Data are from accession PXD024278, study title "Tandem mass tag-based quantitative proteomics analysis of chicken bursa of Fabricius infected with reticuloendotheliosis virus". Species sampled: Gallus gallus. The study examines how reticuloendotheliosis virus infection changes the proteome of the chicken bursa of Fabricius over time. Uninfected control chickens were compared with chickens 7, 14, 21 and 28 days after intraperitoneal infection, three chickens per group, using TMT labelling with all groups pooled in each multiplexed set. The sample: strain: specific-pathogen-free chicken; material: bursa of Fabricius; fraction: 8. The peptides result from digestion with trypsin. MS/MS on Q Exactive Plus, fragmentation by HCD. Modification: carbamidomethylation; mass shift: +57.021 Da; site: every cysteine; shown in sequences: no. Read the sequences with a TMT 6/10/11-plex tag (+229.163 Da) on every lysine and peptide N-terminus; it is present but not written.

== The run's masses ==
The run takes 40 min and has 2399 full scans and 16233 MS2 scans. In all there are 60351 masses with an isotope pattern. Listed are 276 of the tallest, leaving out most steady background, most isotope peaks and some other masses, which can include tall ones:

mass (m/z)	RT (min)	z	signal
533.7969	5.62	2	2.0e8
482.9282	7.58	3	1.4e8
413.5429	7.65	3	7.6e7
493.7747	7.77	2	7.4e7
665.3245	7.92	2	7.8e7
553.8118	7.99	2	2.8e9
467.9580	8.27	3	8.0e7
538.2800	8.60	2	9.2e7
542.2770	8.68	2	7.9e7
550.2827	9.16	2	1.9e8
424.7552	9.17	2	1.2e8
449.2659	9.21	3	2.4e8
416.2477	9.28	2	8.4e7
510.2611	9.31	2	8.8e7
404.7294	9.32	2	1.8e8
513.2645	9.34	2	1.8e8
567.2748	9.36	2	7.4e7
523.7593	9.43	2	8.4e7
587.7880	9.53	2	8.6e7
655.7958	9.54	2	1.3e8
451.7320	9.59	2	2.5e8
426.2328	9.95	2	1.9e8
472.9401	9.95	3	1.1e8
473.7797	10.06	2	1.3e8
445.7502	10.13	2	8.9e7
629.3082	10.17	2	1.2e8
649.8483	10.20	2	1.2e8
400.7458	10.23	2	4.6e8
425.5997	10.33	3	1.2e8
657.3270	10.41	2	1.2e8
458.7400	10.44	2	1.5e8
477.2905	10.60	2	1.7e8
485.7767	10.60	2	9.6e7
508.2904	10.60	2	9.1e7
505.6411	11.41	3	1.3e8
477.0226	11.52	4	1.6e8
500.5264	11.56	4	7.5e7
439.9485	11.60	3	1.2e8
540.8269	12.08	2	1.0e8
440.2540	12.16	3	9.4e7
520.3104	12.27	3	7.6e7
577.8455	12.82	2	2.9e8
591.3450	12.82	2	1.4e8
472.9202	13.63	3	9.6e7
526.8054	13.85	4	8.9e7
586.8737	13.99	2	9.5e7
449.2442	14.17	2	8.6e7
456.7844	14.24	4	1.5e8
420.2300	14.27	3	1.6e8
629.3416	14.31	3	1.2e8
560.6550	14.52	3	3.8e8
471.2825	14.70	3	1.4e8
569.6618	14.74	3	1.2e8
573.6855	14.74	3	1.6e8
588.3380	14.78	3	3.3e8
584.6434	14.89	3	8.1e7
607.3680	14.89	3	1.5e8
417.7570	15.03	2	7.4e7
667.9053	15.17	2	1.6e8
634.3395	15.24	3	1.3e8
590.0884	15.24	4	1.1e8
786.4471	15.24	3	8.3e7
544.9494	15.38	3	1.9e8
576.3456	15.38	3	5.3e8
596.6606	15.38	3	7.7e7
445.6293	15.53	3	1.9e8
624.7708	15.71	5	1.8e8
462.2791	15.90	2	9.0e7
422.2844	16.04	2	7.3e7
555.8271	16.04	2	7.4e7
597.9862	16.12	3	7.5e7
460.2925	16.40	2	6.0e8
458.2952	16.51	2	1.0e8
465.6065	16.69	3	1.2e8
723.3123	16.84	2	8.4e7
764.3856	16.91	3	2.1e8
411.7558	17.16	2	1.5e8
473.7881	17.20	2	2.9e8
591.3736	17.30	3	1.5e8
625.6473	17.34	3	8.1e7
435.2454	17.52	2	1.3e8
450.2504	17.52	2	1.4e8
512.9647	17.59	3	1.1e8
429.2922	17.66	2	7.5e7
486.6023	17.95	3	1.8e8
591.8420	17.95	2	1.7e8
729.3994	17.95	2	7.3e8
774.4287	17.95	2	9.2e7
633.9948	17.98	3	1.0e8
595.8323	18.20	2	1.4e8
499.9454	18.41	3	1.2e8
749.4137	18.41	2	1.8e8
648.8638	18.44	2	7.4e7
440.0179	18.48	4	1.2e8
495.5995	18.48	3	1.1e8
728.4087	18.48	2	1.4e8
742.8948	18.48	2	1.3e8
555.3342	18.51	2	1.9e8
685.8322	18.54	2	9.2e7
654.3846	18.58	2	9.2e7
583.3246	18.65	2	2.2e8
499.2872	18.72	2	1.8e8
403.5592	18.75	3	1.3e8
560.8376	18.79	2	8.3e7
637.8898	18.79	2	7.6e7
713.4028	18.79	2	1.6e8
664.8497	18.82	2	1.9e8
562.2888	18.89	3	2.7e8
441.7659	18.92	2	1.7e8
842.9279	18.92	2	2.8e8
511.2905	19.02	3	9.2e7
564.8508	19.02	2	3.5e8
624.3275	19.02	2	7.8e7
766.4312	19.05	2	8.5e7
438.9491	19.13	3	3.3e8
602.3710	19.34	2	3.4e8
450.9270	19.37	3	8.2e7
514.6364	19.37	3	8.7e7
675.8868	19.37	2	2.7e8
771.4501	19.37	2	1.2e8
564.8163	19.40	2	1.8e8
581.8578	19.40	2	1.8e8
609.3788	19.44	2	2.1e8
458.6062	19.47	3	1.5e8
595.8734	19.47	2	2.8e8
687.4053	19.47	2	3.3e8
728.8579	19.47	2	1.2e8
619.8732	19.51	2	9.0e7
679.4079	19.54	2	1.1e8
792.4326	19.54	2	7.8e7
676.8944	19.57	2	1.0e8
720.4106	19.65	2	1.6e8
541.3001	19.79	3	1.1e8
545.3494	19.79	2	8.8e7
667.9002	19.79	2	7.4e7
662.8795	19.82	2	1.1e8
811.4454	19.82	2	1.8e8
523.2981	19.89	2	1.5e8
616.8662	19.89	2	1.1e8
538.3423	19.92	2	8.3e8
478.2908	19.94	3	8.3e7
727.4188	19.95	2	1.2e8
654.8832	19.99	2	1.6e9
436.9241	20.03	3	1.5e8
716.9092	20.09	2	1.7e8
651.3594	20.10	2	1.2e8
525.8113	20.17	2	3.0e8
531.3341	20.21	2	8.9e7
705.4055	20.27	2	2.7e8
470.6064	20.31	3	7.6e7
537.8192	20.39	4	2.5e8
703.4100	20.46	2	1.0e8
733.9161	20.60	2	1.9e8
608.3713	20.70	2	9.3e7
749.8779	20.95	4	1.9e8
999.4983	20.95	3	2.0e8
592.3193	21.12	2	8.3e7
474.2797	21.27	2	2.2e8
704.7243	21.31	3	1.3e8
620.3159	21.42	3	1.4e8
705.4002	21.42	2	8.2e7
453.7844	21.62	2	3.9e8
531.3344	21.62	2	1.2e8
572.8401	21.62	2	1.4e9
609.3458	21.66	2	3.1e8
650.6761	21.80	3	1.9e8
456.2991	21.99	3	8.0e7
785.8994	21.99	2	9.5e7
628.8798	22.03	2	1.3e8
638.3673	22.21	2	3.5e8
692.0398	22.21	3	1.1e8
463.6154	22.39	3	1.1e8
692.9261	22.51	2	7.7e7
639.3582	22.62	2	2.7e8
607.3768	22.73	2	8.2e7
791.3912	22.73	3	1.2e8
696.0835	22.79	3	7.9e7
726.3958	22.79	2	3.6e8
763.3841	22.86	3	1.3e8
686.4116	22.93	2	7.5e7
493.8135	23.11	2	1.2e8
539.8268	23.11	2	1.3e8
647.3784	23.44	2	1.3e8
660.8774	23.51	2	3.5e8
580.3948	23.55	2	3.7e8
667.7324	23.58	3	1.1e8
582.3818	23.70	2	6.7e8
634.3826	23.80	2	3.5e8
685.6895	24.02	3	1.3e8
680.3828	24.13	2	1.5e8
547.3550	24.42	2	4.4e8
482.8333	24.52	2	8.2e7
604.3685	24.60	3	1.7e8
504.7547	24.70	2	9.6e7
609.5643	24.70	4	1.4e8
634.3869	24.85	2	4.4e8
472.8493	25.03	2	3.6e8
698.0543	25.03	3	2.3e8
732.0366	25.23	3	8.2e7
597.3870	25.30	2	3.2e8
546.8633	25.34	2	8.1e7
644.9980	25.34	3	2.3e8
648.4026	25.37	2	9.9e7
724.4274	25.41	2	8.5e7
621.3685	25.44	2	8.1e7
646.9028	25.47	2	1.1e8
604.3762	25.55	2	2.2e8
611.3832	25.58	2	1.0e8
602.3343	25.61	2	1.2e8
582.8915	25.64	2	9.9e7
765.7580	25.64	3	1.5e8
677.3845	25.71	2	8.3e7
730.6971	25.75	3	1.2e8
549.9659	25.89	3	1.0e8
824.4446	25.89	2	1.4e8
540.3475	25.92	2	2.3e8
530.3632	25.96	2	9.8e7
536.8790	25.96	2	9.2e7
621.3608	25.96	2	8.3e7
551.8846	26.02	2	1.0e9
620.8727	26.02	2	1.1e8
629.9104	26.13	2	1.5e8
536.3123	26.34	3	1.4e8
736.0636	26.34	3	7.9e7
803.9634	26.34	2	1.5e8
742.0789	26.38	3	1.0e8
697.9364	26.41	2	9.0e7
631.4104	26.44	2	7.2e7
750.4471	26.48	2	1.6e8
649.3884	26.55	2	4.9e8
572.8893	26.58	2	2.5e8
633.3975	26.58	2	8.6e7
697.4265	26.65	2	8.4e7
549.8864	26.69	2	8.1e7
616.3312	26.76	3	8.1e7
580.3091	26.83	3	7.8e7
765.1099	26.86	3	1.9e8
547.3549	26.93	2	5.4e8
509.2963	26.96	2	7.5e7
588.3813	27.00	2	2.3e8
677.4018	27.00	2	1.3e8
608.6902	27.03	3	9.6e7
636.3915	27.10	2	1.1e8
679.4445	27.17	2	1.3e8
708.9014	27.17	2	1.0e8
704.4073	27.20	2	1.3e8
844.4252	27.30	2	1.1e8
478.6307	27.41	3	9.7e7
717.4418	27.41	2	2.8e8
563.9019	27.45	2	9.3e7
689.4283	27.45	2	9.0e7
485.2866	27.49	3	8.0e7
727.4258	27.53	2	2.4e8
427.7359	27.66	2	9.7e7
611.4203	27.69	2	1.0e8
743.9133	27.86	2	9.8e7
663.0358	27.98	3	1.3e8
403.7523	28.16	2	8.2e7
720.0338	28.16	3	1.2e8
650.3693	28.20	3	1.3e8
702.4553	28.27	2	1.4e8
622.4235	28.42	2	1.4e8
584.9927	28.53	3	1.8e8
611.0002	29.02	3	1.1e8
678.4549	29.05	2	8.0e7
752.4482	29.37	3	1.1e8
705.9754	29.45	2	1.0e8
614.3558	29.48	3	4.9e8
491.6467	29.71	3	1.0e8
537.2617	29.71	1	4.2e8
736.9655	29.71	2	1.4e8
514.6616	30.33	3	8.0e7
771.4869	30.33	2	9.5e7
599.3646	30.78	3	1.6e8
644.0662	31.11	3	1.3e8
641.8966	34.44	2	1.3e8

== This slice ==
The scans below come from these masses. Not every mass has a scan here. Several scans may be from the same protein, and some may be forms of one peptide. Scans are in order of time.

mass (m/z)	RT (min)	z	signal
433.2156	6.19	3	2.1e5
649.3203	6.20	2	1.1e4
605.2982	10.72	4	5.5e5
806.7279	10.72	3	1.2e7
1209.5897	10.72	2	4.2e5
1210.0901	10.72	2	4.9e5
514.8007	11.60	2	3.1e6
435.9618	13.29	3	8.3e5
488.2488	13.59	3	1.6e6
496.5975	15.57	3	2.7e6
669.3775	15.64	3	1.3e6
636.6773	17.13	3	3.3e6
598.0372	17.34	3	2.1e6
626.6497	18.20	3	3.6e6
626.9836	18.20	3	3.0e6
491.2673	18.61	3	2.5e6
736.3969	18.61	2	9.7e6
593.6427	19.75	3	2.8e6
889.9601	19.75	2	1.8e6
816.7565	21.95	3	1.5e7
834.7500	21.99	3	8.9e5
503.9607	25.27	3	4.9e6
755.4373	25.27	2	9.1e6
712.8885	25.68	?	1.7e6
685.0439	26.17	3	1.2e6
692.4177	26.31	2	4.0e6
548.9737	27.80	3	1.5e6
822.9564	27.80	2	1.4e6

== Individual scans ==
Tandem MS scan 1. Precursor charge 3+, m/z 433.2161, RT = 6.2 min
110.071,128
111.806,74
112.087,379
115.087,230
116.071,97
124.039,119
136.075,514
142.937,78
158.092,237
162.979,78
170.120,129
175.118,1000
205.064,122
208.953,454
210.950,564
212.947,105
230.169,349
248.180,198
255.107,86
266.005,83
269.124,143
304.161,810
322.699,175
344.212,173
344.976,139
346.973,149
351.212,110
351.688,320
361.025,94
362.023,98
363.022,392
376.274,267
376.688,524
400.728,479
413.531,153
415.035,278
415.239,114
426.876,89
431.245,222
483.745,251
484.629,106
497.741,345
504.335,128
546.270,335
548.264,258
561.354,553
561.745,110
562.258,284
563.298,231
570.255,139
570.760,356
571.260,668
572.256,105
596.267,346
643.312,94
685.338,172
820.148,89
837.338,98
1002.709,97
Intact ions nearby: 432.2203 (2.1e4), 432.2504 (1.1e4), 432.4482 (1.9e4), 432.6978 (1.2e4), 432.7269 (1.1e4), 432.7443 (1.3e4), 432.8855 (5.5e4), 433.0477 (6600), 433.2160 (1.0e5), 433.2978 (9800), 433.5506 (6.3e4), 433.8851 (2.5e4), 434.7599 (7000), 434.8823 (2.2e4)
Proposed peptide: GGSDRYEER [firm, 99%]
From: Eukaryotic translation initiation factor 4B (EIF4B, A0A8V0ZQ22)
Peak labels: Imm-R-NH3 = 112.087, Imm-Y = 136.075, y1-NH3 = 158.092, y1 = 175.118, cleaved tag = 230.169, y2 = 304.161, b2 = 344.212, b5++ = 351.688, y5++ = 376.688, b3 = 431.245, b7++ = 497.741, b4 = 546.270, b8++ = 562.258, y4 = 596.267, b5-NH3 = 685.338

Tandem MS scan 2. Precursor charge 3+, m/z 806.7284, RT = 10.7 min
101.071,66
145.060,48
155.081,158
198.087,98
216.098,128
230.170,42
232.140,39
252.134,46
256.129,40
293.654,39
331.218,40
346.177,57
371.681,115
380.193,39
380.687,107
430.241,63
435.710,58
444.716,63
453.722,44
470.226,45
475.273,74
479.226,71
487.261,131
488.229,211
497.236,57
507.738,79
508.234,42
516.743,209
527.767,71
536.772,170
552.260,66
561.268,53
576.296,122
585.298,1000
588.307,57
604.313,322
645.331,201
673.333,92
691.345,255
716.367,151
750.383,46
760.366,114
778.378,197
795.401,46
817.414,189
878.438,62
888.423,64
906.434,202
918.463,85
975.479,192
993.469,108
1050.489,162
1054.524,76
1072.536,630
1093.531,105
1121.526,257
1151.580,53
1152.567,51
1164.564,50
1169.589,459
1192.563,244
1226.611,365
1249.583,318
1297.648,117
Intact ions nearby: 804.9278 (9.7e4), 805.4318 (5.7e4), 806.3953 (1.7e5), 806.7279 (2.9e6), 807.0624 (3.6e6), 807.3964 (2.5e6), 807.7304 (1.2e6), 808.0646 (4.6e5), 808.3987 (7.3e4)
Proposed peptide: TGSESSQSGAAGPPGTTAGTGPTGR [firm, 99%]
From: Eukaryotic translation initiation factor 4B (EIF4B, A0A8V0ZQ22)
Peak labels: Imm-Q = 101.071, internal GS = 145.060, internal GP = 155.081, internal SQ-H2O = 198.087, internal SQ = 216.098, cleaved tag = 230.170, y2 = 232.140, internal GPP = 252.134, internal PGT = 256.129, b1 = 331.218, y4 = 430.241, b3 = 475.273, y5 = 487.261, y12-H2O++ = 527.767, y12++ = 536.772, y13-H2O++ = 576.296, y13++ = 585.298, y6 = 588.307, b4 = 604.313, y7 = 645.331, b5-H2O = 673.333, b5 = 691.345, y8 = 716.367, a6 = 750.383, b6-H2O = 760.366, b6 = 778.378, y9 = 817.414, a7 = 878.438, b7-H2O = 888.423, b7 = 906.434, y10 = 918.463, y11 = 975.479, b8 = 993.469, b9 = 1050.489, y12-H2O = 1054.524, y12 = 1072.536, a10 = 1093.531, b10 = 1121.526, y13-H2O = 1151.580, y13-NH3 = 1152.567, a11 = 1164.564, y13 = 1169.589, b11 = 1192.563, y14 = 1226.611, b12 = 1249.583, y15 = 1297.648

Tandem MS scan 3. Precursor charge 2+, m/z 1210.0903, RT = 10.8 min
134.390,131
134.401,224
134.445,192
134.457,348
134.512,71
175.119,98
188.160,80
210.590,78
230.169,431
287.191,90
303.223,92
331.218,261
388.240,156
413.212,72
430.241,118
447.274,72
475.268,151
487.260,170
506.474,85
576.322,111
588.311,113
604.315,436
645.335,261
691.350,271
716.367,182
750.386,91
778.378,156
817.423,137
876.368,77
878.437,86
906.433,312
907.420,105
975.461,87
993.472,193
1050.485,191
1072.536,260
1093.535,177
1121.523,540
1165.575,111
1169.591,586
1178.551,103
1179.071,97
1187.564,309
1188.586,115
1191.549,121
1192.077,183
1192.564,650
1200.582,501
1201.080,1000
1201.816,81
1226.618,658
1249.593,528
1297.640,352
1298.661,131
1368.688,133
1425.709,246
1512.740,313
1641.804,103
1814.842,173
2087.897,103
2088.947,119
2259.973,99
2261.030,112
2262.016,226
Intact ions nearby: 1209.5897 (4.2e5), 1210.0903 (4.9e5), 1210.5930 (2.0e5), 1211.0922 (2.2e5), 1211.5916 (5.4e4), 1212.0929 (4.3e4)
Proposed peptide: TGSESSQSGAAGPPGTTAGTGPTGR picked at isotope +1 [firm, 99%]
From: Eukaryotic translation initiation factor 4B (EIF4B, A0A8V0ZQ22)
Peak labels: y1 = 175.119, cleaved tag = 230.169, a1 = 303.223, b1 = 331.218, b2 = 388.240, y4-NH3 = 413.212, y4 = 430.241, a3 = 447.274, b3 = 475.268, y5 = 487.260, a4 = 576.322, y6 = 588.311, b4 = 604.315, y7 = 645.335, b5 = 691.350, y8 = 716.367, a6 = 750.386, b6 = 778.378, y9 = 817.423, a7 = 878.437, b7 = 906.433, b8-H2O = 975.461, b8 = 993.472, b9 = 1050.485, y12 = 1072.536, a10 = 1093.535, b10 = 1121.523, y13 = 1169.591, b11 = 1192.564, prec-H2O++ = 1200.582, prec-NH3++ = 1201.080, y14 = 1226.618, b12 = 1249.593, y15 = 1297.640, y16 = 1368.688, y17 = 1425.709, y18 = 1512.740, y21 = 1814.842

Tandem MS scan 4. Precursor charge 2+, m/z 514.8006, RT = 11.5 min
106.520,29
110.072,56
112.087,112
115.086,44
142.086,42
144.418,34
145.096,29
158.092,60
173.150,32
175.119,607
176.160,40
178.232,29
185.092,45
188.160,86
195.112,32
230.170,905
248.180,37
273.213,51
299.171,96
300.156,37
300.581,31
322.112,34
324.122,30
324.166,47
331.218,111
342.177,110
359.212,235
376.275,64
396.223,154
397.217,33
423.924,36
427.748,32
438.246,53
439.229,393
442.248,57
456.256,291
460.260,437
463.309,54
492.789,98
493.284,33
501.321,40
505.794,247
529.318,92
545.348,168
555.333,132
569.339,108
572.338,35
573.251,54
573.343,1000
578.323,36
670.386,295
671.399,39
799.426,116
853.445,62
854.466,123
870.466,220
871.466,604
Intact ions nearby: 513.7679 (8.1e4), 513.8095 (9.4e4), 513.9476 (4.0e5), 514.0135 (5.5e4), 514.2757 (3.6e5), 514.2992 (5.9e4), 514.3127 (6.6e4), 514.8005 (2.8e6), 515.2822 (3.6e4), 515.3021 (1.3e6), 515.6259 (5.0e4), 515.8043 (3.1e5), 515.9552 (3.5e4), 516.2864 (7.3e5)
Proposed peptide: ETLPPSR [fair, 70%]; else other [speculative, 30%]
From: Staphylococcal nuclease domain-containing protein 1 (Q90XD9), if the peptide is right
Peak labels: Imm-R-NH3 = 112.087, y1-NH3 = 158.092, y1 = 175.119, internal PS = 185.092, internal PP = 195.112, cleaved tag = 230.170, a1 = 331.218, y3-NH3 = 342.177, b1 = 359.212, y4-H2O = 438.246, y4-NH3 = 439.229, b2-H2O = 442.248, y4 = 456.256, b2 = 460.260, prec-H2O++ = 505.794, a3 = 545.348, b3-H2O = 555.333, y5 = 569.339, b3 = 573.343

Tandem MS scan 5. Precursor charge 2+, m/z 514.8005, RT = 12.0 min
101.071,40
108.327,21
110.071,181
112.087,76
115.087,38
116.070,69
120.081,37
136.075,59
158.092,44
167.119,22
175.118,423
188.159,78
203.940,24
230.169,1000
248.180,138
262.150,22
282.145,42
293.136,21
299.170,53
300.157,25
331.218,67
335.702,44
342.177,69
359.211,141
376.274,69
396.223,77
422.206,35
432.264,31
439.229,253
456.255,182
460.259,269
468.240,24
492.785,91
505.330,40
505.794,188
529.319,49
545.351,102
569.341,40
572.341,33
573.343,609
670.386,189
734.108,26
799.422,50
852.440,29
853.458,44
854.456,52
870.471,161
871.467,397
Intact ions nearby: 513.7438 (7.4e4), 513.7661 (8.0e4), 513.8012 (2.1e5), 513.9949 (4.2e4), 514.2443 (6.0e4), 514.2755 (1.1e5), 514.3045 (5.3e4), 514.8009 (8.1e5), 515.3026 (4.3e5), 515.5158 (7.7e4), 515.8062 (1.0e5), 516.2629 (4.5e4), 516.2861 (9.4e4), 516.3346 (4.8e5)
Proposed peptide: ETLPPSR [good, 85%]; else other [speculative, 15%]
From: Staphylococcal nuclease domain-containing protein 1 (Q90XD9)
Peak labels: Imm-R-NH3 = 112.087, y1-NH3 = 158.092, y1 = 175.118, cleaved tag = 230.169, y2 = 262.150, internal PPS = 282.145, a1 = 331.218, y3-NH3 = 342.177, b1 = 359.211, a2 = 432.264, y4-NH3 = 439.229, y4 = 456.255, b2 = 460.259, prec-H2O++ = 505.794, a3 = 545.351, y5 = 569.341, b3 = 573.343

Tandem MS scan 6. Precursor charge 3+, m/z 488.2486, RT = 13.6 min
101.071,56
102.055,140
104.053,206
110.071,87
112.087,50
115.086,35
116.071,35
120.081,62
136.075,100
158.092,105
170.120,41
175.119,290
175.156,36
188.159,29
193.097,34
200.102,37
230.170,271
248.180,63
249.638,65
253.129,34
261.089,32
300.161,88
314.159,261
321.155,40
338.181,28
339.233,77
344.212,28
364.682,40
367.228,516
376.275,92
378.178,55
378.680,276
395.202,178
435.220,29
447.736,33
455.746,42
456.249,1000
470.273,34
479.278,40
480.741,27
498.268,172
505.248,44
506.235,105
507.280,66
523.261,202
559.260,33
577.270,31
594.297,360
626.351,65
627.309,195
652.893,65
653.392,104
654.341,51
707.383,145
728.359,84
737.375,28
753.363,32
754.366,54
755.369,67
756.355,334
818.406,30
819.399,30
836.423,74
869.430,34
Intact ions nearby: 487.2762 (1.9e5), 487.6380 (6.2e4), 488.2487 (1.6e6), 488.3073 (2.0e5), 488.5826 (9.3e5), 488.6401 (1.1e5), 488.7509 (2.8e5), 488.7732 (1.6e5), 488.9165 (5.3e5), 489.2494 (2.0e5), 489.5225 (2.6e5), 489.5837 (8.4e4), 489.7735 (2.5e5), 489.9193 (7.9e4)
Proposed peptide: HMEELAQGYR [firm, 99%]
From: DNA-directed RNA polymerase subunit beta (POLR3B, A0A3Q2UB09)
Peak labels: Imm-Q = 101.071, Imm-E = 102.055, Imm-M = 104.053, Imm-H = 110.071, Imm-R-NH3 = 112.087, Imm-Y = 136.075, y1-NH3 = 158.092, y1 = 175.119, internal AQ = 200.102, cleaved tag = 230.170, b2++ = 249.638, internal ME = 261.089, b3++ = 314.159, y2-NH3 = 321.155, y2 = 338.181, a1 = 339.233, b1 = 367.228, y3-NH3 = 378.178, b4++ = 378.680, y3 = 395.202, b5++ = 435.220, a2 = 470.273, b2 = 498.268, y4-H2O = 505.248, y4-NH3 = 506.235, y4 = 523.261, y5-NH3 = 577.270, y5 = 594.297, b3 = 627.309, y6 = 707.383, a4 = 728.359, b4 = 756.355, y7-H2O = 818.406, y7-NH3 = 819.399, y7 = 836.423, b5 = 869.430

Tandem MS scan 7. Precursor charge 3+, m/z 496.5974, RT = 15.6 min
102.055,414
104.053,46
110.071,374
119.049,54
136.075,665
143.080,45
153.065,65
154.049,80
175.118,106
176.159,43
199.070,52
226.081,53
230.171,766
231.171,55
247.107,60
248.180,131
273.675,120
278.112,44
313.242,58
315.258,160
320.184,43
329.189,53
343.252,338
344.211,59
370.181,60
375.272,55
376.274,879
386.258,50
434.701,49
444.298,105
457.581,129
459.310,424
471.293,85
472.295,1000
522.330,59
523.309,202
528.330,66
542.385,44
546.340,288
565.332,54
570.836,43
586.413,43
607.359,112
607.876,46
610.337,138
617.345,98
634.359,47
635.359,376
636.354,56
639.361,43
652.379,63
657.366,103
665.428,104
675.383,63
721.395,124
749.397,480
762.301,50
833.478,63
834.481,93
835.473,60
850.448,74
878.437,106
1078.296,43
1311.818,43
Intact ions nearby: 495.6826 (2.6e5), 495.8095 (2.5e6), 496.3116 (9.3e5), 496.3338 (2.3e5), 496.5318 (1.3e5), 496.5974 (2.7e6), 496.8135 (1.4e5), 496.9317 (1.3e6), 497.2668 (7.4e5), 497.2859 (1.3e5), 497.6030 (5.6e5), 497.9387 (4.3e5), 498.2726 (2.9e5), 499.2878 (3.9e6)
Proposed peptide: IEYNESM(+15.99)K [firm, 99%]
From: SWI/SNF-related matrix-associated actin-dependent regulator of chromatin subfamily E member 1 (RCJMB04_5f21, Q5ZLP0)
Peak labels: Imm-E = 102.055, Imm-M = 104.053, Imm-Y = 136.075, cleaved tag = 230.171, internal YN = 278.112, a1 = 315.258, b1 = 343.252, y1 = 376.274, a2 = 444.298, y2-CH4SO = 459.310, b2 = 472.295, y2 = 523.309, y3-CH4SO = 546.340, a3 = 607.359, y3 = 610.337, b3-H2O = 617.345, b3 = 635.359, y4-CH4SO = 675.383, b4 = 749.397, a5 = 850.448, b5 = 878.437

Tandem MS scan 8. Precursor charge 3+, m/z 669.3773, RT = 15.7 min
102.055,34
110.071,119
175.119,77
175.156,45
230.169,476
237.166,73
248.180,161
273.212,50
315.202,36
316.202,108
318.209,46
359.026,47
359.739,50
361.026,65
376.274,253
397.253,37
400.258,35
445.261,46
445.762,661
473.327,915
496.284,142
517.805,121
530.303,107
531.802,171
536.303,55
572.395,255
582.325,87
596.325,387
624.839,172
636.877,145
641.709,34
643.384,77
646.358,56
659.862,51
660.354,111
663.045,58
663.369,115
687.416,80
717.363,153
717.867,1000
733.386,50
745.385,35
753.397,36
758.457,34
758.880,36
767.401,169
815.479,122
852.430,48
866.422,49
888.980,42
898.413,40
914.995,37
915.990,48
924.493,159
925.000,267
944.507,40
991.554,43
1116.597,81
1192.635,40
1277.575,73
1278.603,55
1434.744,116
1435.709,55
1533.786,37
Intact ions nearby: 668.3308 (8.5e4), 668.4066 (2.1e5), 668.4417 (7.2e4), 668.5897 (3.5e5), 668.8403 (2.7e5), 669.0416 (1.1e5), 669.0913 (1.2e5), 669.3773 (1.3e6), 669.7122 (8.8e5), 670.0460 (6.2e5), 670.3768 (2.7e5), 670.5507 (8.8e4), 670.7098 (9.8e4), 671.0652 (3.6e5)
Proposed peptide: MKGDTAEGADVPK [firm, 99%]
From: Integrator complex subunit 12 (INTS12, A0A8V0XXG2)
Peak labels: Imm-E = 102.055, cleaved tag = 230.169, y2++ = 237.166, b2++ = 359.739, y1 = 376.274, b4++ = 445.762, y2 = 473.327, b5++ = 496.284, b6++ = 531.802, y3 = 572.395, b7++ = 596.325, b8++ = 624.839, b9++ = 660.354, prec-H2O+++ = 663.369, y4 = 687.416, b10++ = 717.867, y5 = 758.457, b11-NH3++ = 758.880, b11++ = 767.401, y6 = 815.479, b5 = 991.554, y9 = 1116.597, b11 = 1533.786

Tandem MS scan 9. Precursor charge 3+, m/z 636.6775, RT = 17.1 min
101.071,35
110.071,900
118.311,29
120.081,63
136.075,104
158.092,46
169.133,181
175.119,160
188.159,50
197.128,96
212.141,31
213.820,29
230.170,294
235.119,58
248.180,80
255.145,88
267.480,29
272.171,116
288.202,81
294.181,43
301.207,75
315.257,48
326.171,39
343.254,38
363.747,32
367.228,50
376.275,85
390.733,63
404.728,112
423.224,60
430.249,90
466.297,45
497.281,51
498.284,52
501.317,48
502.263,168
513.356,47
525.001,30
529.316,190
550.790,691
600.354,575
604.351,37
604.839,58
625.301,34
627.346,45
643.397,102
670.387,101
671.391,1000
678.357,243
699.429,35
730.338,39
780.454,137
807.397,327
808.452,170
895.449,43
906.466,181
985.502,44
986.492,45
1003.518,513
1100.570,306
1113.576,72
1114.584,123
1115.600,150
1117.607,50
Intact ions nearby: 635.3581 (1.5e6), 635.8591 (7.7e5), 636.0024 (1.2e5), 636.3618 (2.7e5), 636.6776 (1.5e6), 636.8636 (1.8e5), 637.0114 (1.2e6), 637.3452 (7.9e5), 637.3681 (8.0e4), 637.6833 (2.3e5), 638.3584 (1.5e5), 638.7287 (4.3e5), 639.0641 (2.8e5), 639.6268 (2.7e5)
Proposed peptide: AEVAAHPPVEGSYVPR [firm, 99%]
From: Staphylococcal nuclease domain-containing protein 1 (Q90XD9)
Peak labels: Imm-H = 110.071, Imm-Y = 136.075, y1-NH3 = 158.092, internal PV-CO = 169.133, y1 = 175.119, internal PV = 197.128, cleaved tag = 230.170, internal HP = 235.119, y2-NH3 = 255.145, y2 = 272.171, internal PPV = 294.181, b1 = 301.207, internal PVE = 326.171, b6++ = 404.728, internal PPVE = 423.224, b2 = 430.249, a3 = 501.317, y9++ = 502.263, b3 = 529.316, y10++ = 550.790, b4 = 600.354, a5 = 643.397, b5 = 671.391, y6 = 678.357, a6 = 780.454, y7 = 807.397, b6 = 808.452, y8 = 906.466, y9-H2O = 985.502, y9-NH3 = 986.492, y9 = 1003.518, y10 = 1100.570

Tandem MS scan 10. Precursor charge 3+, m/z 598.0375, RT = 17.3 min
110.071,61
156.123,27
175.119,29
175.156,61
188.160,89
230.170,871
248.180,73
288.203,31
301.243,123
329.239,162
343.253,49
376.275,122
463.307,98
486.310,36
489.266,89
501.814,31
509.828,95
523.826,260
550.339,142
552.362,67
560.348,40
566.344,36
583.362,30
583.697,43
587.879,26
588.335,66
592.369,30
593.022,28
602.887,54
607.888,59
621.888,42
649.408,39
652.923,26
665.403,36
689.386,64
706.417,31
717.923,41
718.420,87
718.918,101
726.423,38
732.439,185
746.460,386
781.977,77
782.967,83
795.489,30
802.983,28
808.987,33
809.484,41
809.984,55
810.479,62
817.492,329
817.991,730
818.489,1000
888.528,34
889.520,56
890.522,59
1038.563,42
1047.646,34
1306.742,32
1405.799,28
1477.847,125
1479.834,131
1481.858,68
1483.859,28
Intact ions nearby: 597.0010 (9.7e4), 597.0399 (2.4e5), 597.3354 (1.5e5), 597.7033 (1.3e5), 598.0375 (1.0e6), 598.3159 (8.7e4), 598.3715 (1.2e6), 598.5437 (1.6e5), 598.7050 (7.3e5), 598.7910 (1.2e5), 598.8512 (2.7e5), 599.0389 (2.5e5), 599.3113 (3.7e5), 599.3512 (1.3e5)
Proposed peptide: VCVTKPVSSK [firm, 99%]
From: Integrator complex subunit 12 (INTS12, A0A8V0XXG2)
Peak labels: cleaved tag = 230.170, a1 = 301.243, b1 = 329.239, y1 = 376.275, y2 = 463.307, b2 = 489.266, b5++ = 523.826, y3 = 550.339, y6++ = 552.362, a3 = 560.348, b3 = 588.335, y7++ = 602.887, b7++ = 621.888, y4 = 649.408, b8++ = 665.403, b4 = 689.386, y9++ = 732.439, y5 = 746.460

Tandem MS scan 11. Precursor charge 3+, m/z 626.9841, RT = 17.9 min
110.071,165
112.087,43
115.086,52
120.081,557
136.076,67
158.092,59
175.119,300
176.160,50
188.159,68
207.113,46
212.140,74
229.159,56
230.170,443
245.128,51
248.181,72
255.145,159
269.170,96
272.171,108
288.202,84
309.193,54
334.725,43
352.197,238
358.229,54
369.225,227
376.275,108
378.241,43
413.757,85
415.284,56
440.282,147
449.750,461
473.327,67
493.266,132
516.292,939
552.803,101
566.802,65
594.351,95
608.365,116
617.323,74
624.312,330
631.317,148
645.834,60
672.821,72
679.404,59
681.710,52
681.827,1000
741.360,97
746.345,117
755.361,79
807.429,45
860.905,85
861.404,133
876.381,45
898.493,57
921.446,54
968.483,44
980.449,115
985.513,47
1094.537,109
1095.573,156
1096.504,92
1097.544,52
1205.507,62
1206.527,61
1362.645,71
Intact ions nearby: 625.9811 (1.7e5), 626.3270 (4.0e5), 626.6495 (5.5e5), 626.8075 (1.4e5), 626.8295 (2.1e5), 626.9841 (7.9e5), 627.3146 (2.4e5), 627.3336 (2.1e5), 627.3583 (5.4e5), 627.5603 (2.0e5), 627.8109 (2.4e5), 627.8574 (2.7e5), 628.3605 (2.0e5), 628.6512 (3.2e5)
Proposed peptide: ARPAASDSFDDFPPR picked at isotope +1 [firm, 99%]
From: Eukaryotic translation initiation factor 4B (EIF4B, A0A8V0ZQ22)
Peak labels: Imm-R-NH3 = 112.087, Imm-F = 120.081, y1-NH3 = 158.092, y1 = 175.119, b2++ = 229.159, cleaved tag = 230.170, internal FP = 245.128, y2-NH3 = 255.145, b3-NH3++ = 269.170, y2 = 272.171, y3-NH3 = 352.197, y3 = 369.225, b2-NH3 = 440.282, b7++ = 449.750, b8++ = 493.266, y4 = 516.292, b9++ = 566.802, b4-NH3 = 608.365, b10++ = 624.312, y5 = 631.317, b11-H2O++ = 672.821, b5-NH3 = 679.404, b11++ = 681.827, y6 = 746.345, b12++ = 755.361, y7-NH3 = 876.381, b7 = 898.493, y8 = 980.449, b11 = 1362.645

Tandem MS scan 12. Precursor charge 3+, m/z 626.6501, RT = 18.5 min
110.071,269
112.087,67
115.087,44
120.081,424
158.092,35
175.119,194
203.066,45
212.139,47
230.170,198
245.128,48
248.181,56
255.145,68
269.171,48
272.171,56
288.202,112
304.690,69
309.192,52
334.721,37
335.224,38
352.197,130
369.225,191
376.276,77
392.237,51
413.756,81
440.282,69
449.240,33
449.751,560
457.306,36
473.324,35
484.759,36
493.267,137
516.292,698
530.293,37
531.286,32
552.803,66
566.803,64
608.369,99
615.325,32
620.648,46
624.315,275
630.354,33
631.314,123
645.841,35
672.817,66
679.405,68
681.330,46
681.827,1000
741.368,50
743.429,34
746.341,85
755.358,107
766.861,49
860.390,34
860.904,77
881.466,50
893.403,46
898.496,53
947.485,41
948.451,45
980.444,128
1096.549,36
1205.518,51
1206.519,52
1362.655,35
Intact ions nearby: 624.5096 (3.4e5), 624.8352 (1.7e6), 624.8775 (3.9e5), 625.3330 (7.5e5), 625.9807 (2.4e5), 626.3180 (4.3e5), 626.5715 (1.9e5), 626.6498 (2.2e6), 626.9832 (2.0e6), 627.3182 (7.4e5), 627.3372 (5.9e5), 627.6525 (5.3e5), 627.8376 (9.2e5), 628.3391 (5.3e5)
Proposed peptide: ARPAASDSFDDFPPR [firm, 99%]
From: Eukaryotic translation initiation factor 4B (EIF4B, A0A8V0ZQ22)
Peak labels: Imm-R-NH3 = 112.087, Imm-F = 120.081, y1-NH3 = 158.092, y1 = 175.119, internal SD = 203.066, cleaved tag = 230.170, internal FP = 245.128, y2-NH3 = 255.145, b3-NH3++ = 269.171, y2 = 272.171, b4-NH3++ = 304.690, y3-NH3 = 352.197, y3 = 369.225, b6++ = 392.237, b2-NH3 = 440.282, b7++ = 449.751, b2 = 457.306, b8-NH3++ = 484.759, b8++ = 493.267, y4 = 516.292, b9++ = 566.803, b4-NH3 = 608.369, prec-H2O+++ = 620.648, b10++ = 624.315, y5 = 631.314, b11-H2O++ = 672.817, b5-NH3 = 679.405, b11++ = 681.827, y6 = 746.341, b12++ = 755.358, b7-NH3 = 881.466, y7 = 893.403, b7 = 898.496, y8 = 980.444, b11 = 1362.655

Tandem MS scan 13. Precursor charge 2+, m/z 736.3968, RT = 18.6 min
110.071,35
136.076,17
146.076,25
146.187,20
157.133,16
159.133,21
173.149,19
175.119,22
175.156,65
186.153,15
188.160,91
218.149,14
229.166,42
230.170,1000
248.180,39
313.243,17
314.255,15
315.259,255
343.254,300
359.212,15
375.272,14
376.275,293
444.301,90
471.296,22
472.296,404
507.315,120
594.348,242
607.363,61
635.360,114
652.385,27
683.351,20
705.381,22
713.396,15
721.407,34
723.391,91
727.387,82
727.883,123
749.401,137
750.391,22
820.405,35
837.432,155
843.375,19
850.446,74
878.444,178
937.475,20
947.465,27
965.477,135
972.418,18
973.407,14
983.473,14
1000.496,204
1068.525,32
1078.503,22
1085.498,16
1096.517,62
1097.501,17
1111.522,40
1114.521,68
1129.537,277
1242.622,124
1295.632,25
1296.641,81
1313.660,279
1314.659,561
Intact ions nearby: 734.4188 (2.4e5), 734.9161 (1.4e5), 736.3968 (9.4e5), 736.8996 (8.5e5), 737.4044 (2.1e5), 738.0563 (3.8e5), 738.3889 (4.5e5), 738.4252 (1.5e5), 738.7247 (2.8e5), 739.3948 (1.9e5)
Relative to scan 7, this peptide measures about 15.99 Da lighter. Shared peaks include scan 7's b1, b2, b3, b4, b5 and y1. Shifted by that mass: scan 7's y2 to 507.315, y3 to 594.348.
Proposed peptide: IEYNESMK [firm, 99%]
From: SWI/SNF-related matrix-associated actin-dependent regulator of chromatin subfamily E member 1 (RCJMB04_5f21, Q5ZLP0)
Peak labels: Imm-Y = 136.076, cleaved tag = 230.170, a1 = 315.259, b1 = 343.254, y1 = 376.275, a2 = 444.301, b2 = 472.296, y2 = 507.315, y3 = 594.348, a3 = 607.363, b3 = 635.360, y4-H2O = 705.381, a4 = 721.407, y4 = 723.391, prec-H2O++ = 727.387, prec-NH3++ = 727.883, b4 = 749.401, y5-NH3 = 820.405, y5 = 837.432, a5 = 850.446, b5 = 878.444, a6 = 937.475, b6-H2O = 947.465, b6 = 965.477, y6-NH3 = 983.473, y6 = 1000.496, a7 = 1068.525, b7-H2O = 1078.503, b7 = 1096.517, y7-H2O = 1111.522, y7 = 1129.537

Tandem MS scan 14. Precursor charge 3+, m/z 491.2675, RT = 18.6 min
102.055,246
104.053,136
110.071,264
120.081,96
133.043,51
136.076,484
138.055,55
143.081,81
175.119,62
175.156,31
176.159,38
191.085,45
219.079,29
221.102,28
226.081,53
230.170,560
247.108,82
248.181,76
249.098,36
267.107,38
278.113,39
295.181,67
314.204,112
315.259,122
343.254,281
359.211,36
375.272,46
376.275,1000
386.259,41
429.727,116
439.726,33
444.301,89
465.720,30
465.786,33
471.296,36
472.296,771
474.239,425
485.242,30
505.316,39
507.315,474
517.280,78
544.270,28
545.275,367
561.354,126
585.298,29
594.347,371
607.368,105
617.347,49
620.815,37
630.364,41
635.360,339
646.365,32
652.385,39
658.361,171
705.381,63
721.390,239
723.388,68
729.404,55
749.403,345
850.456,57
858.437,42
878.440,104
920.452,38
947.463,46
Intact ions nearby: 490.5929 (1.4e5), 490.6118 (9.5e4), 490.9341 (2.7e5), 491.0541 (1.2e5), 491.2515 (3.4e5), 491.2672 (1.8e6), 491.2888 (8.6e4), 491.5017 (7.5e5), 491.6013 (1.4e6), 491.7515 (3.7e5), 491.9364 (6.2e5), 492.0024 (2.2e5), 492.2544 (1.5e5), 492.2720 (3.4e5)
The same neutral mass as scan 13, in a different charge state and at about the same time. Shared peaks include scan 13's b2, b3, b4, b5, y1, y2, y3 and y4.
Proposed peptide: IEYNESMK [firm, 99%]
From: SWI/SNF-related matrix-associated actin-dependent regulator of chromatin subfamily E member 1 (RCJMB04_5f21, Q5ZLP0)
Peak labels: Imm-E = 102.055, Imm-M = 104.053, Imm-Y = 136.076, internal SM-CO = 191.085, internal SM = 219.079, cleaved tag = 230.170, internal YN = 278.113, a1 = 315.259, b1 = 343.254, y1 = 376.275, a2 = 444.301, b2 = 472.296, y2 = 507.315, y3 = 594.347, a3 = 607.368, b3-H2O = 617.347, b3 = 635.360, y4-H2O = 705.381, y4 = 723.388, b4 = 749.403, b5 = 878.440, b6-H2O = 947.463

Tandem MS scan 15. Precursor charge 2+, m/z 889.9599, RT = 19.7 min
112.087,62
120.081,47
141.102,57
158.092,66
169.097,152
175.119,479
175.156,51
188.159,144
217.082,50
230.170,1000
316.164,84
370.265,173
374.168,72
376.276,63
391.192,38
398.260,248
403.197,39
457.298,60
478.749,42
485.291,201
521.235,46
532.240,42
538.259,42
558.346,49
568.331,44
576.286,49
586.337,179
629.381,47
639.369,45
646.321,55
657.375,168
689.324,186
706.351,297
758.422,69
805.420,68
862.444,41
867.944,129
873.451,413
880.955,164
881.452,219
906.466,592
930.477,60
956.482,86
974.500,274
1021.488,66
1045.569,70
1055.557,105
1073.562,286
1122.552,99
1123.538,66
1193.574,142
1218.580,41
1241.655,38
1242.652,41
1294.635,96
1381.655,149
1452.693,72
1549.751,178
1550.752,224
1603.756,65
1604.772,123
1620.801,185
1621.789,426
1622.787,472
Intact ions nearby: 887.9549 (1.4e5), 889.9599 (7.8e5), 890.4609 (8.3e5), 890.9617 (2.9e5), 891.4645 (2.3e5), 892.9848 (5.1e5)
Proposed peptide: PASTATDTVPAFSER [firm, 99%]
From: Staphylococcal nuclease domain-containing protein 1 (Q90XD9)
Peak labels: Imm-R-NH3 = 112.087, Imm-F = 120.081, internal PA-CO = 141.102, y1-NH3 = 158.092, internal PA = 169.097, y1 = 175.119, internal TD = 217.082, cleaved tag = 230.170, internal PAF = 316.164, a2 = 370.265, y3-NH3 = 374.168, y3 = 391.192, b2 = 398.260, internal PAFS = 403.197, a3 = 457.298, b3 = 485.291, y4-NH3 = 521.235, internal PAFSE = 532.240, y4 = 538.259, a4 = 558.346, b4-H2O = 568.331, b4 = 586.337, a5 = 629.381, b5-H2O = 639.369, b5 = 657.375, y6-NH3 = 689.324, y6 = 706.351, b6 = 758.422, y7 = 805.420, b7 = 873.451, prec-H2O++ = 880.955, prec-NH3++ = 881.452, y8 = 906.466, b8-H2O = 956.482, b8 = 974.500, y9 = 1021.488, a9 = 1045.569, b9-H2O = 1055.557, b9 = 1073.562, y10 = 1122.552, y11 = 1193.574, b11 = 1241.655, b11 isotope = 1242.652, y12 = 1294.635, y13 = 1381.655, y14 = 1452.693

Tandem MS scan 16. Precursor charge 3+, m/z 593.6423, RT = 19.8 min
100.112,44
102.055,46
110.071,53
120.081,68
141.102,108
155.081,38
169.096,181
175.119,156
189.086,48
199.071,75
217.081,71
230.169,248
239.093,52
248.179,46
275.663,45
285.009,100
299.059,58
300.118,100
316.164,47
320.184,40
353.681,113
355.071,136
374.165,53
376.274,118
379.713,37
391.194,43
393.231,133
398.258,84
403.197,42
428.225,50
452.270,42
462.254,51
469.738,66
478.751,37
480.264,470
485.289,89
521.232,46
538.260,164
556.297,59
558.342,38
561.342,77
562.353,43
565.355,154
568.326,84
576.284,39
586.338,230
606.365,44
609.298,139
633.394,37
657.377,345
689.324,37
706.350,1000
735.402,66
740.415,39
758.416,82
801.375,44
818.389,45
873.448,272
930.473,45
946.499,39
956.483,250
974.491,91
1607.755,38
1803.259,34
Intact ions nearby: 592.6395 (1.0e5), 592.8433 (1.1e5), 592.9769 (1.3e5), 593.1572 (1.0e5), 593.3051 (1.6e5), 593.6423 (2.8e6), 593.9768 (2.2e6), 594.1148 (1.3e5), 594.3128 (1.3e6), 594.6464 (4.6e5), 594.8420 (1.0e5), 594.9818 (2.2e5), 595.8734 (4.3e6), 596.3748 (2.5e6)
Same neutral mass as scan 15, in a different charge state and at about the same time. Shared peaks include scan 15's b5, b6, b7, b8, y1, y3, y4 and y6.
Proposed peptide: PASTATDTVPAFSER [firm, 99%]
From: Staphylococcal nuclease domain-containing protein 1 (Q90XD9)
Peak labels: Imm-E = 102.055, Imm-F = 120.081, internal PA-CO = 141.102, internal PA = 169.096, y1 = 175.119, internal ST = 189.086, internal TD-H2O = 199.071, internal TD = 217.081, cleaved tag = 230.169, internal PAF = 316.164, y6++ = 353.681, y3-NH3 = 374.165, y3 = 391.194, b2 = 398.258, internal PAFS = 403.197, b3 = 485.289, y4-NH3 = 521.232, y4 = 538.260, a4 = 558.342, b4-H2O = 568.326, b4 = 586.338, y5 = 609.298, b5 = 657.377, y6-NH3 = 689.324, y6 = 706.350, b6-H2O = 740.415, b6 = 758.416, b7 = 873.448, a8 = 946.499, b8-H2O = 956.483, b8 = 974.491

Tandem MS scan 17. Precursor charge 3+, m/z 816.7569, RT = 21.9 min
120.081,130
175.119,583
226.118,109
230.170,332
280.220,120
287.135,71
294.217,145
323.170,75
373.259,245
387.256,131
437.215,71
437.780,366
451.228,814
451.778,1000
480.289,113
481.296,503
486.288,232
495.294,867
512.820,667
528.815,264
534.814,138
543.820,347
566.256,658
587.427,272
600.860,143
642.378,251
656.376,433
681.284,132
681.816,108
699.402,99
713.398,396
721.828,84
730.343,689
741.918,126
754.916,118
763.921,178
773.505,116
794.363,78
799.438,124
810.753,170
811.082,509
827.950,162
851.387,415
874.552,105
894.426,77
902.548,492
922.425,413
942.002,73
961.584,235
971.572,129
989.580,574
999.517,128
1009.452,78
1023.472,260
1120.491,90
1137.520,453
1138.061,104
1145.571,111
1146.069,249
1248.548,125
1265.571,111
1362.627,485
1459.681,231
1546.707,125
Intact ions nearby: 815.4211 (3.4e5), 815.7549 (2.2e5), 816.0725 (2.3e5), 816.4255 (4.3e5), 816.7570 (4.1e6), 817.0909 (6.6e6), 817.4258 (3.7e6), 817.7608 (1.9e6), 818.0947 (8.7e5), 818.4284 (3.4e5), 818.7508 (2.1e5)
Proposed peptide: KWESPPQNTAGLDDFER [firm, 99%]
From: cAMP-dependent protein kinase (PRKACB, R4GIN8)
Peak labels: Imm-F = 120.081, y1 = 175.119, y3++ = 226.118, cleaved tag = 230.170, y2-NH3 = 287.135, b1++ = 294.217, internal PPQ = 323.170, b2++ = 387.256, internal PPQN = 437.215, y3 = 451.228, b3++ = 451.778, b4-H2O++ = 486.288, b4++ = 495.294, b5-H2O++ = 534.814, b5++ = 543.820, y4 = 566.256, b1 = 587.427, b7++ = 656.376, y5 = 681.284, y12++ = 681.816, b8++ = 713.398, y13-NH3++ = 721.828, y13++ = 730.343, b9-H2O++ = 754.916, b9++ = 763.921, b2 = 773.505, y6 = 794.363, b10++ = 799.438, prec-H2O+++ = 810.753, prec-NH3+++ = 811.082, b11++ = 827.950, y7 = 851.387, a3 = 874.552, b3 = 902.548, y8 = 922.425, b13++ = 942.002, a4 = 961.584, b4-H2O = 971.572, b4 = 989.580, b14++ = 999.517, y9 = 1023.472, y10-NH3 = 1120.491, y10 = 1137.520, y11-NH3 = 1248.548, y11 = 1265.571, y12 = 1362.627, y13 = 1459.681, y14 = 1546.707

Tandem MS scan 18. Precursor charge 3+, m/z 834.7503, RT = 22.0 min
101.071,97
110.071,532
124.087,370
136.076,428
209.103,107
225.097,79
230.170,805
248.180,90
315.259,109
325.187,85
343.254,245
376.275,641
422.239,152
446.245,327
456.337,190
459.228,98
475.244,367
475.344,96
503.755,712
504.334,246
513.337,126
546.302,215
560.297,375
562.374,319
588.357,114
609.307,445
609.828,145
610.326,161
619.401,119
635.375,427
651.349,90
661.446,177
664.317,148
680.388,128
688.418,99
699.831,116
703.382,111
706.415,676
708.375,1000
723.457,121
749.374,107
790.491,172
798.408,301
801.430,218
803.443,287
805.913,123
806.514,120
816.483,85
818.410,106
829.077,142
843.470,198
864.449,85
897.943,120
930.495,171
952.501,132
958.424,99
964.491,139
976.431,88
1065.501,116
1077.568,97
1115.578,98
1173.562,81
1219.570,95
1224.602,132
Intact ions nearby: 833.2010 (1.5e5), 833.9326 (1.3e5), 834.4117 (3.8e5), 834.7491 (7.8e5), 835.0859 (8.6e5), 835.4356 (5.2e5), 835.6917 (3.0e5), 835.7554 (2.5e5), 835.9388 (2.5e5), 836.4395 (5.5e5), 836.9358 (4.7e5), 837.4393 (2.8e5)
Proposed peptide: TDYVPFTGNYGQSHAMQK [good, 90%]
From: BTB domain and CNC homolog 2 (BACH2, A0A3Q2UDQ5)
Peak labels: Imm-Q = 101.071, Imm-H = 110.071, Imm-Y = 136.076, internal HA = 209.103, internal SH = 225.097, cleaved tag = 230.170, y1 = 376.275, y5++ = 422.239, b2 = 446.245, y2 = 504.334, b3 = 609.307, y3 = 635.375, y4 = 706.415, b4 = 708.375, prec-NH3+++ = 829.077, y5 = 843.470, y14++ = 897.943, y6 = 930.495, b6 = 952.501, y8 = 1115.578, b9 = 1224.602

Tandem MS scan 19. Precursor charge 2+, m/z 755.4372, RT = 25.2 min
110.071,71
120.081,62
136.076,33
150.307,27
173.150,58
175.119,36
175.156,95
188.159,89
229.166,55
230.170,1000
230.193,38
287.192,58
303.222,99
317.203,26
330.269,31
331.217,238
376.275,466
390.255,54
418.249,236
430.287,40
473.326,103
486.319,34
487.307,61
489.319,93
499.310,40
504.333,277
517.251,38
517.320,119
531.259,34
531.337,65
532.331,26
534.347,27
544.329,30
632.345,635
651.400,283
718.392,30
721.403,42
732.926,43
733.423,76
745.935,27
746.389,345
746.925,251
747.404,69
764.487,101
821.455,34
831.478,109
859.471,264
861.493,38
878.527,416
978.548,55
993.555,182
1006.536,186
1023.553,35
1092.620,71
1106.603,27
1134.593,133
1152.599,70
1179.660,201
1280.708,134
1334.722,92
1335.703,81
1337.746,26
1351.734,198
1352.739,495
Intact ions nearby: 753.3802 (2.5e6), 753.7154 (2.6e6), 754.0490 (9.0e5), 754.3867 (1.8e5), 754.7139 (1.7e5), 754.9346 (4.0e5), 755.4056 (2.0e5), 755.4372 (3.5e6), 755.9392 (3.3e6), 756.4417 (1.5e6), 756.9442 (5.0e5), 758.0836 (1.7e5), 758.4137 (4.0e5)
Proposed peptide: TSVDNLFQK [firm, 99%]
From: Nuclear pore complex protein (NUP107, A0A8V0YN32)
Peak labels: Imm-F = 120.081, cleaved tag = 230.170, a1 = 303.222, b1 = 331.217, y1 = 376.275, a2 = 390.255, b2 = 418.249, y2-NH3 = 487.307, a3 = 489.319, b3-H2O = 499.310, y2 = 504.333, b3 = 517.320, b4 = 632.345, y3 = 651.400, a5 = 718.392, b5 = 746.389, prec-NH3++ = 746.925, y4 = 764.487, a6 = 831.478, b6 = 859.471, y5-NH3 = 861.493, y5 = 878.527, a7 = 978.548, y6 = 993.555, b7 = 1006.536, y7 = 1092.620, a8 = 1106.603, b8 = 1134.593, y8 = 1179.660

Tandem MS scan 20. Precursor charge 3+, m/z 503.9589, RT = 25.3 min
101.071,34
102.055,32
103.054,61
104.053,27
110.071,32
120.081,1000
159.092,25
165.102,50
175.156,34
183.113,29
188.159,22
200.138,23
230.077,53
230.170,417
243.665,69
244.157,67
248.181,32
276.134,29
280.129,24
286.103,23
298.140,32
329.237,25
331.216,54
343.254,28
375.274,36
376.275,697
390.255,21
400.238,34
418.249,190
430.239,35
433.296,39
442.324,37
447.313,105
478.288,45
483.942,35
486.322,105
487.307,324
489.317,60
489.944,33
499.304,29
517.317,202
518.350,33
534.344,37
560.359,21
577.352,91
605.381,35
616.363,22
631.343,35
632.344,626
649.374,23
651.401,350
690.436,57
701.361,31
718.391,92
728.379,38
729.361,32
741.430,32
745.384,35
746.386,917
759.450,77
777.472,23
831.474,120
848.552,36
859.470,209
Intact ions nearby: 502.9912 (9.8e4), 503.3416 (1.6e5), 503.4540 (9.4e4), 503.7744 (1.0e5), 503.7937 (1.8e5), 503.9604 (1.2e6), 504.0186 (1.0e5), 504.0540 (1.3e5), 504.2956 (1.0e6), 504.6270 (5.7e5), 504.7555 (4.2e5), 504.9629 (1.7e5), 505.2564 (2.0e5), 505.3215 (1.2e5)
Same neutral mass as scan 19, in a different charge state and at about the same time. Recurring here: scan 19's b1, b2, b3, b4, b5, b6, y1 and y3.
Proposed peptide: TSVDNLFQK [firm, 99%]
From: Nuclear pore complex protein (NUP107, A0A8V0YN32)
Peak labels: Imm-Q = 101.071, Imm-F = 120.081, internal DN = 230.077, cleaved tag = 230.170, y2-NH3++ = 244.157, internal FQ = 276.134, b1 = 331.216, y1 = 376.275, a2 = 390.255, b2-H2O = 400.238, b2 = 418.249, y2-H2O = 486.322, y2-NH3 = 487.307, a3 = 489.317, b3-H2O = 499.304, b3 = 517.317, b4 = 632.344, y3 = 651.401, a5 = 718.391, b5-H2O = 728.379, b5-NH3 = 729.361, b5 = 746.386, a6 = 831.474, b6 = 859.470

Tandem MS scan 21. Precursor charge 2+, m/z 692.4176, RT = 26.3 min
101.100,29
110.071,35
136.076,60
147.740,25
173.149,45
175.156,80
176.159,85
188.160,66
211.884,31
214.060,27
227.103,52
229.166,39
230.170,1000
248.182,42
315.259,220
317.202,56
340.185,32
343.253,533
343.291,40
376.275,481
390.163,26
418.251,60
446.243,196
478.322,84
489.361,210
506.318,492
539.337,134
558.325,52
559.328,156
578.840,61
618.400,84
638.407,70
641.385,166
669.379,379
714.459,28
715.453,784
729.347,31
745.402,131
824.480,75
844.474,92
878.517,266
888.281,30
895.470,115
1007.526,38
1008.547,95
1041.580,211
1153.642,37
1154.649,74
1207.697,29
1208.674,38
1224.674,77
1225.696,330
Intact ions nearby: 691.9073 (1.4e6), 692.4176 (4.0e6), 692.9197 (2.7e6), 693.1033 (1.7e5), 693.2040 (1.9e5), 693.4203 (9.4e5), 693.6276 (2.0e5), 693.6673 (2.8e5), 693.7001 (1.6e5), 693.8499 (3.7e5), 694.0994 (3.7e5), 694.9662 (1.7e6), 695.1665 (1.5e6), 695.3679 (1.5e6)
Proposed peptide: no reliable match

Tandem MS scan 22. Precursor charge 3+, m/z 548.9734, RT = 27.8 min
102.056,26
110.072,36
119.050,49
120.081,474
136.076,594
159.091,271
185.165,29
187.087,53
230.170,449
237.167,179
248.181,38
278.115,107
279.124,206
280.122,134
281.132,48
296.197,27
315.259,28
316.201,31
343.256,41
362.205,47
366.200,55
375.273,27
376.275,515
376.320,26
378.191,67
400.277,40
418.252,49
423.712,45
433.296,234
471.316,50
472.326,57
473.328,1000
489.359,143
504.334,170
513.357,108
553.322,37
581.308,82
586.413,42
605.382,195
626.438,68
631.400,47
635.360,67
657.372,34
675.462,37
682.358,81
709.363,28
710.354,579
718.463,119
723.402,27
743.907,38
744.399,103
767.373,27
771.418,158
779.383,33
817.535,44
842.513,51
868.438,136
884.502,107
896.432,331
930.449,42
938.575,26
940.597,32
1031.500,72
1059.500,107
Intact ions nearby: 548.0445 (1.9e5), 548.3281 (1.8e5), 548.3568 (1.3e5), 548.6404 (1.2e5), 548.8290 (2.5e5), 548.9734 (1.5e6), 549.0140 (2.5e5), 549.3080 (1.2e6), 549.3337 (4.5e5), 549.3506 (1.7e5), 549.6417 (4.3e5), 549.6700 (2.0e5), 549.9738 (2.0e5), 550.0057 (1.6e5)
Proposed peptide: TSYEWYIPK [firm, 99%]
From: Trafficking protein particle complex subunit 11 (TRAPPC11, Q5ZI89)
Peak labels: Imm-E = 102.056, Imm-Y = 136.076, Imm-W = 159.091, cleaved tag = 230.170, y2++ = 237.167, y1 = 376.275, b2 = 418.252, y2 = 473.328, a3 = 553.322, b3 = 581.308, y3 = 586.413, a4 = 682.358, b4 = 710.354, a5 = 868.438, b5 = 896.432, a6 = 1031.500, b6 = 1059.500
Probably mixed in: AVLITDQSVLK (3+, m/z 549.02): b2 = 400.277, y2 = 489.359, b3 = 513.357, b4 = 626.438, y4 = 675.462, b6 = 842.513

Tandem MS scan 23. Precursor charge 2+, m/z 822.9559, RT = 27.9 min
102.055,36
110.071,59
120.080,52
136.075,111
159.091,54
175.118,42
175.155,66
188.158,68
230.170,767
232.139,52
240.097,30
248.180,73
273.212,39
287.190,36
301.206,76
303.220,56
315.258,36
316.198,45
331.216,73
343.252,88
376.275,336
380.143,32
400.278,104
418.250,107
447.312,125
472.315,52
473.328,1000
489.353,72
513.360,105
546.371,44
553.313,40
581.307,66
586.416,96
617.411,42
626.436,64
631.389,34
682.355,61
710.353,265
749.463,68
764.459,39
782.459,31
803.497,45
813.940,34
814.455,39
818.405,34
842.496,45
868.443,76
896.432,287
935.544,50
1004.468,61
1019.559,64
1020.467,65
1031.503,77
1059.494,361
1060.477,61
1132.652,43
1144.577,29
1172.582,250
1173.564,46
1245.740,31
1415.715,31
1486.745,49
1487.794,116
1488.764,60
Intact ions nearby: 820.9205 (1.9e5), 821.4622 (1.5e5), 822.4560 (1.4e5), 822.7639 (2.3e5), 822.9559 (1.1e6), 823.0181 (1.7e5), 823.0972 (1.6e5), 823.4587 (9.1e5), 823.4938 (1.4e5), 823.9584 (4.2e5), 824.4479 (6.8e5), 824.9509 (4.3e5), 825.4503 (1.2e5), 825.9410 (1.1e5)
The same neutral mass as scan 22, at another charge and at about the same time. Shared peaks include scan 22's b2, b3, b4, b5, b6, y1, y2 and y3.
Proposed peptide: TSYEWYIPK [firm, 99%]
From: Trafficking protein particle complex subunit 11 (TRAPPC11, Q5ZI89)
Peak labels: Imm-E = 102.055, Imm-Y = 136.075, Imm-W = 159.091, cleaved tag = 230.170, a1 = 303.220, b1 = 331.216, y1 = 376.275, internal SYE = 380.143, b2 = 418.250, y2 = 473.328, a3 = 553.313, b3 = 581.307, y3 = 586.416, a4 = 682.355, b4 = 710.353, y4 = 749.463, prec-H2O++ = 813.940, a5 = 868.443, b5 = 896.432, y5 = 935.544, a6 = 1031.503, b6 = 1059.494, a7 = 1144.577, b7 = 1172.582

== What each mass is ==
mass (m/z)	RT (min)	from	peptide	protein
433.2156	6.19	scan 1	GGSDRYEER	EIF4B
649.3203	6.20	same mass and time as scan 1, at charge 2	GGSDRYEER	EIF4B
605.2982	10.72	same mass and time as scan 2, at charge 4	TGSESSQSGAAGPPGTTAGTGPTGR	EIF4B
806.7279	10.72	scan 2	TGSESSQSGAAGPPGTTAGTGPTGR	EIF4B
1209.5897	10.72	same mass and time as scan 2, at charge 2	TGSESSQSGAAGPPGTTAGTGPTGR	EIF4B
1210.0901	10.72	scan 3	TGSESSQSGAAGPPGTTAGTGPTGR picked at isotope +1	EIF4B
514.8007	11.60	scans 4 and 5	ETLPPSR	Staphylococcal nuclease domain-containing protein 1 (Q90XD9)
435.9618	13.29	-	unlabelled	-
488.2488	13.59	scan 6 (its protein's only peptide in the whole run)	HMEELAQGYR	POLR3B (rests on one peptide)
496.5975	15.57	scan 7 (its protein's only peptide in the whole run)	IEYNESM(+15.99)K	SWI/SNF-related matrix-associated actin-dependent regulator of chromatin subfamily E member 1 (Q5ZLP0) (rests on one peptide)
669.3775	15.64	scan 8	MKGDTAEGADVPK	INTS12
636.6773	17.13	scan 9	AEVAAHPPVEGSYVPR	Staphylococcal nuclease domain-containing protein 1 (Q90XD9)
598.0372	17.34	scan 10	VCVTKPVSSK	INTS12
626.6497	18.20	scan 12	ARPAASDSFDDFPPR	EIF4B
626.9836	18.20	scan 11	ARPAASDSFDDFPPR picked at isotope +1	EIF4B
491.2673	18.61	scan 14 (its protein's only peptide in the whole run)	IEYNESMK	SWI/SNF-related matrix-associated actin-dependent regulator of chromatin subfamily E member 1 (Q5ZLP0) (rests on one peptide)
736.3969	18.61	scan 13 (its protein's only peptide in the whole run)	IEYNESMK	SWI/SNF-related matrix-associated actin-dependent regulator of chromatin subfamily E member 1 (Q5ZLP0) (rests on one peptide)
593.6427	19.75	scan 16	PASTATDTVPAFSER	Staphylococcal nuclease domain-containing protein 1 (Q90XD9)
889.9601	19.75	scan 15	PASTATDTVPAFSER	Staphylococcal nuclease domain-containing protein 1 (Q90XD9)
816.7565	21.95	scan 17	KWESPPQNTAGLDDFER	PRKACB
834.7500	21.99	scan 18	TDYVPFTGNYGQSHAMQK	BACH2
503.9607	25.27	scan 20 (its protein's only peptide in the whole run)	TSVDNLFQK	NUP107 (rests on one peptide)
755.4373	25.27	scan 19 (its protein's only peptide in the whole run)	TSVDNLFQK	NUP107 (rests on one peptide)
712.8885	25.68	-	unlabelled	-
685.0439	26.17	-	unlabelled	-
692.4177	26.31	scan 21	unlabelled	-
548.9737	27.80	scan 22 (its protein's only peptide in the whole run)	TSYEWYIPK	TRAPPC11 (rests on one peptide)
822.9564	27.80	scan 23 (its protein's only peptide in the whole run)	TSYEWYIPK	TRAPPC11 (rests on one peptide)

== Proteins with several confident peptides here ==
- Scans 1, 2, 3, 11 and 12: 3 peptides of Eukaryotic translation initiation factor 4B (EIF4B, A0A8V0ZQ22). These scans cover residues 247-261, 331-339 and 460-484 of its 638 residues.
- Scans 5, 9, 15 and 16: 3 peptides of Staphylococcal nuclease domain-containing protein 1 (Q90XD9). These scans cover residues 228-242, 520-535 and 574-580 of its 714 residues. Scan 4 may belong here too.
- Scans 8 and 10: 2 peptides of Integrator complex subunit 12 (INTS12, A0A8V0XXG2). These scans cover residues 104-113 and 149-161 of its 509 residues.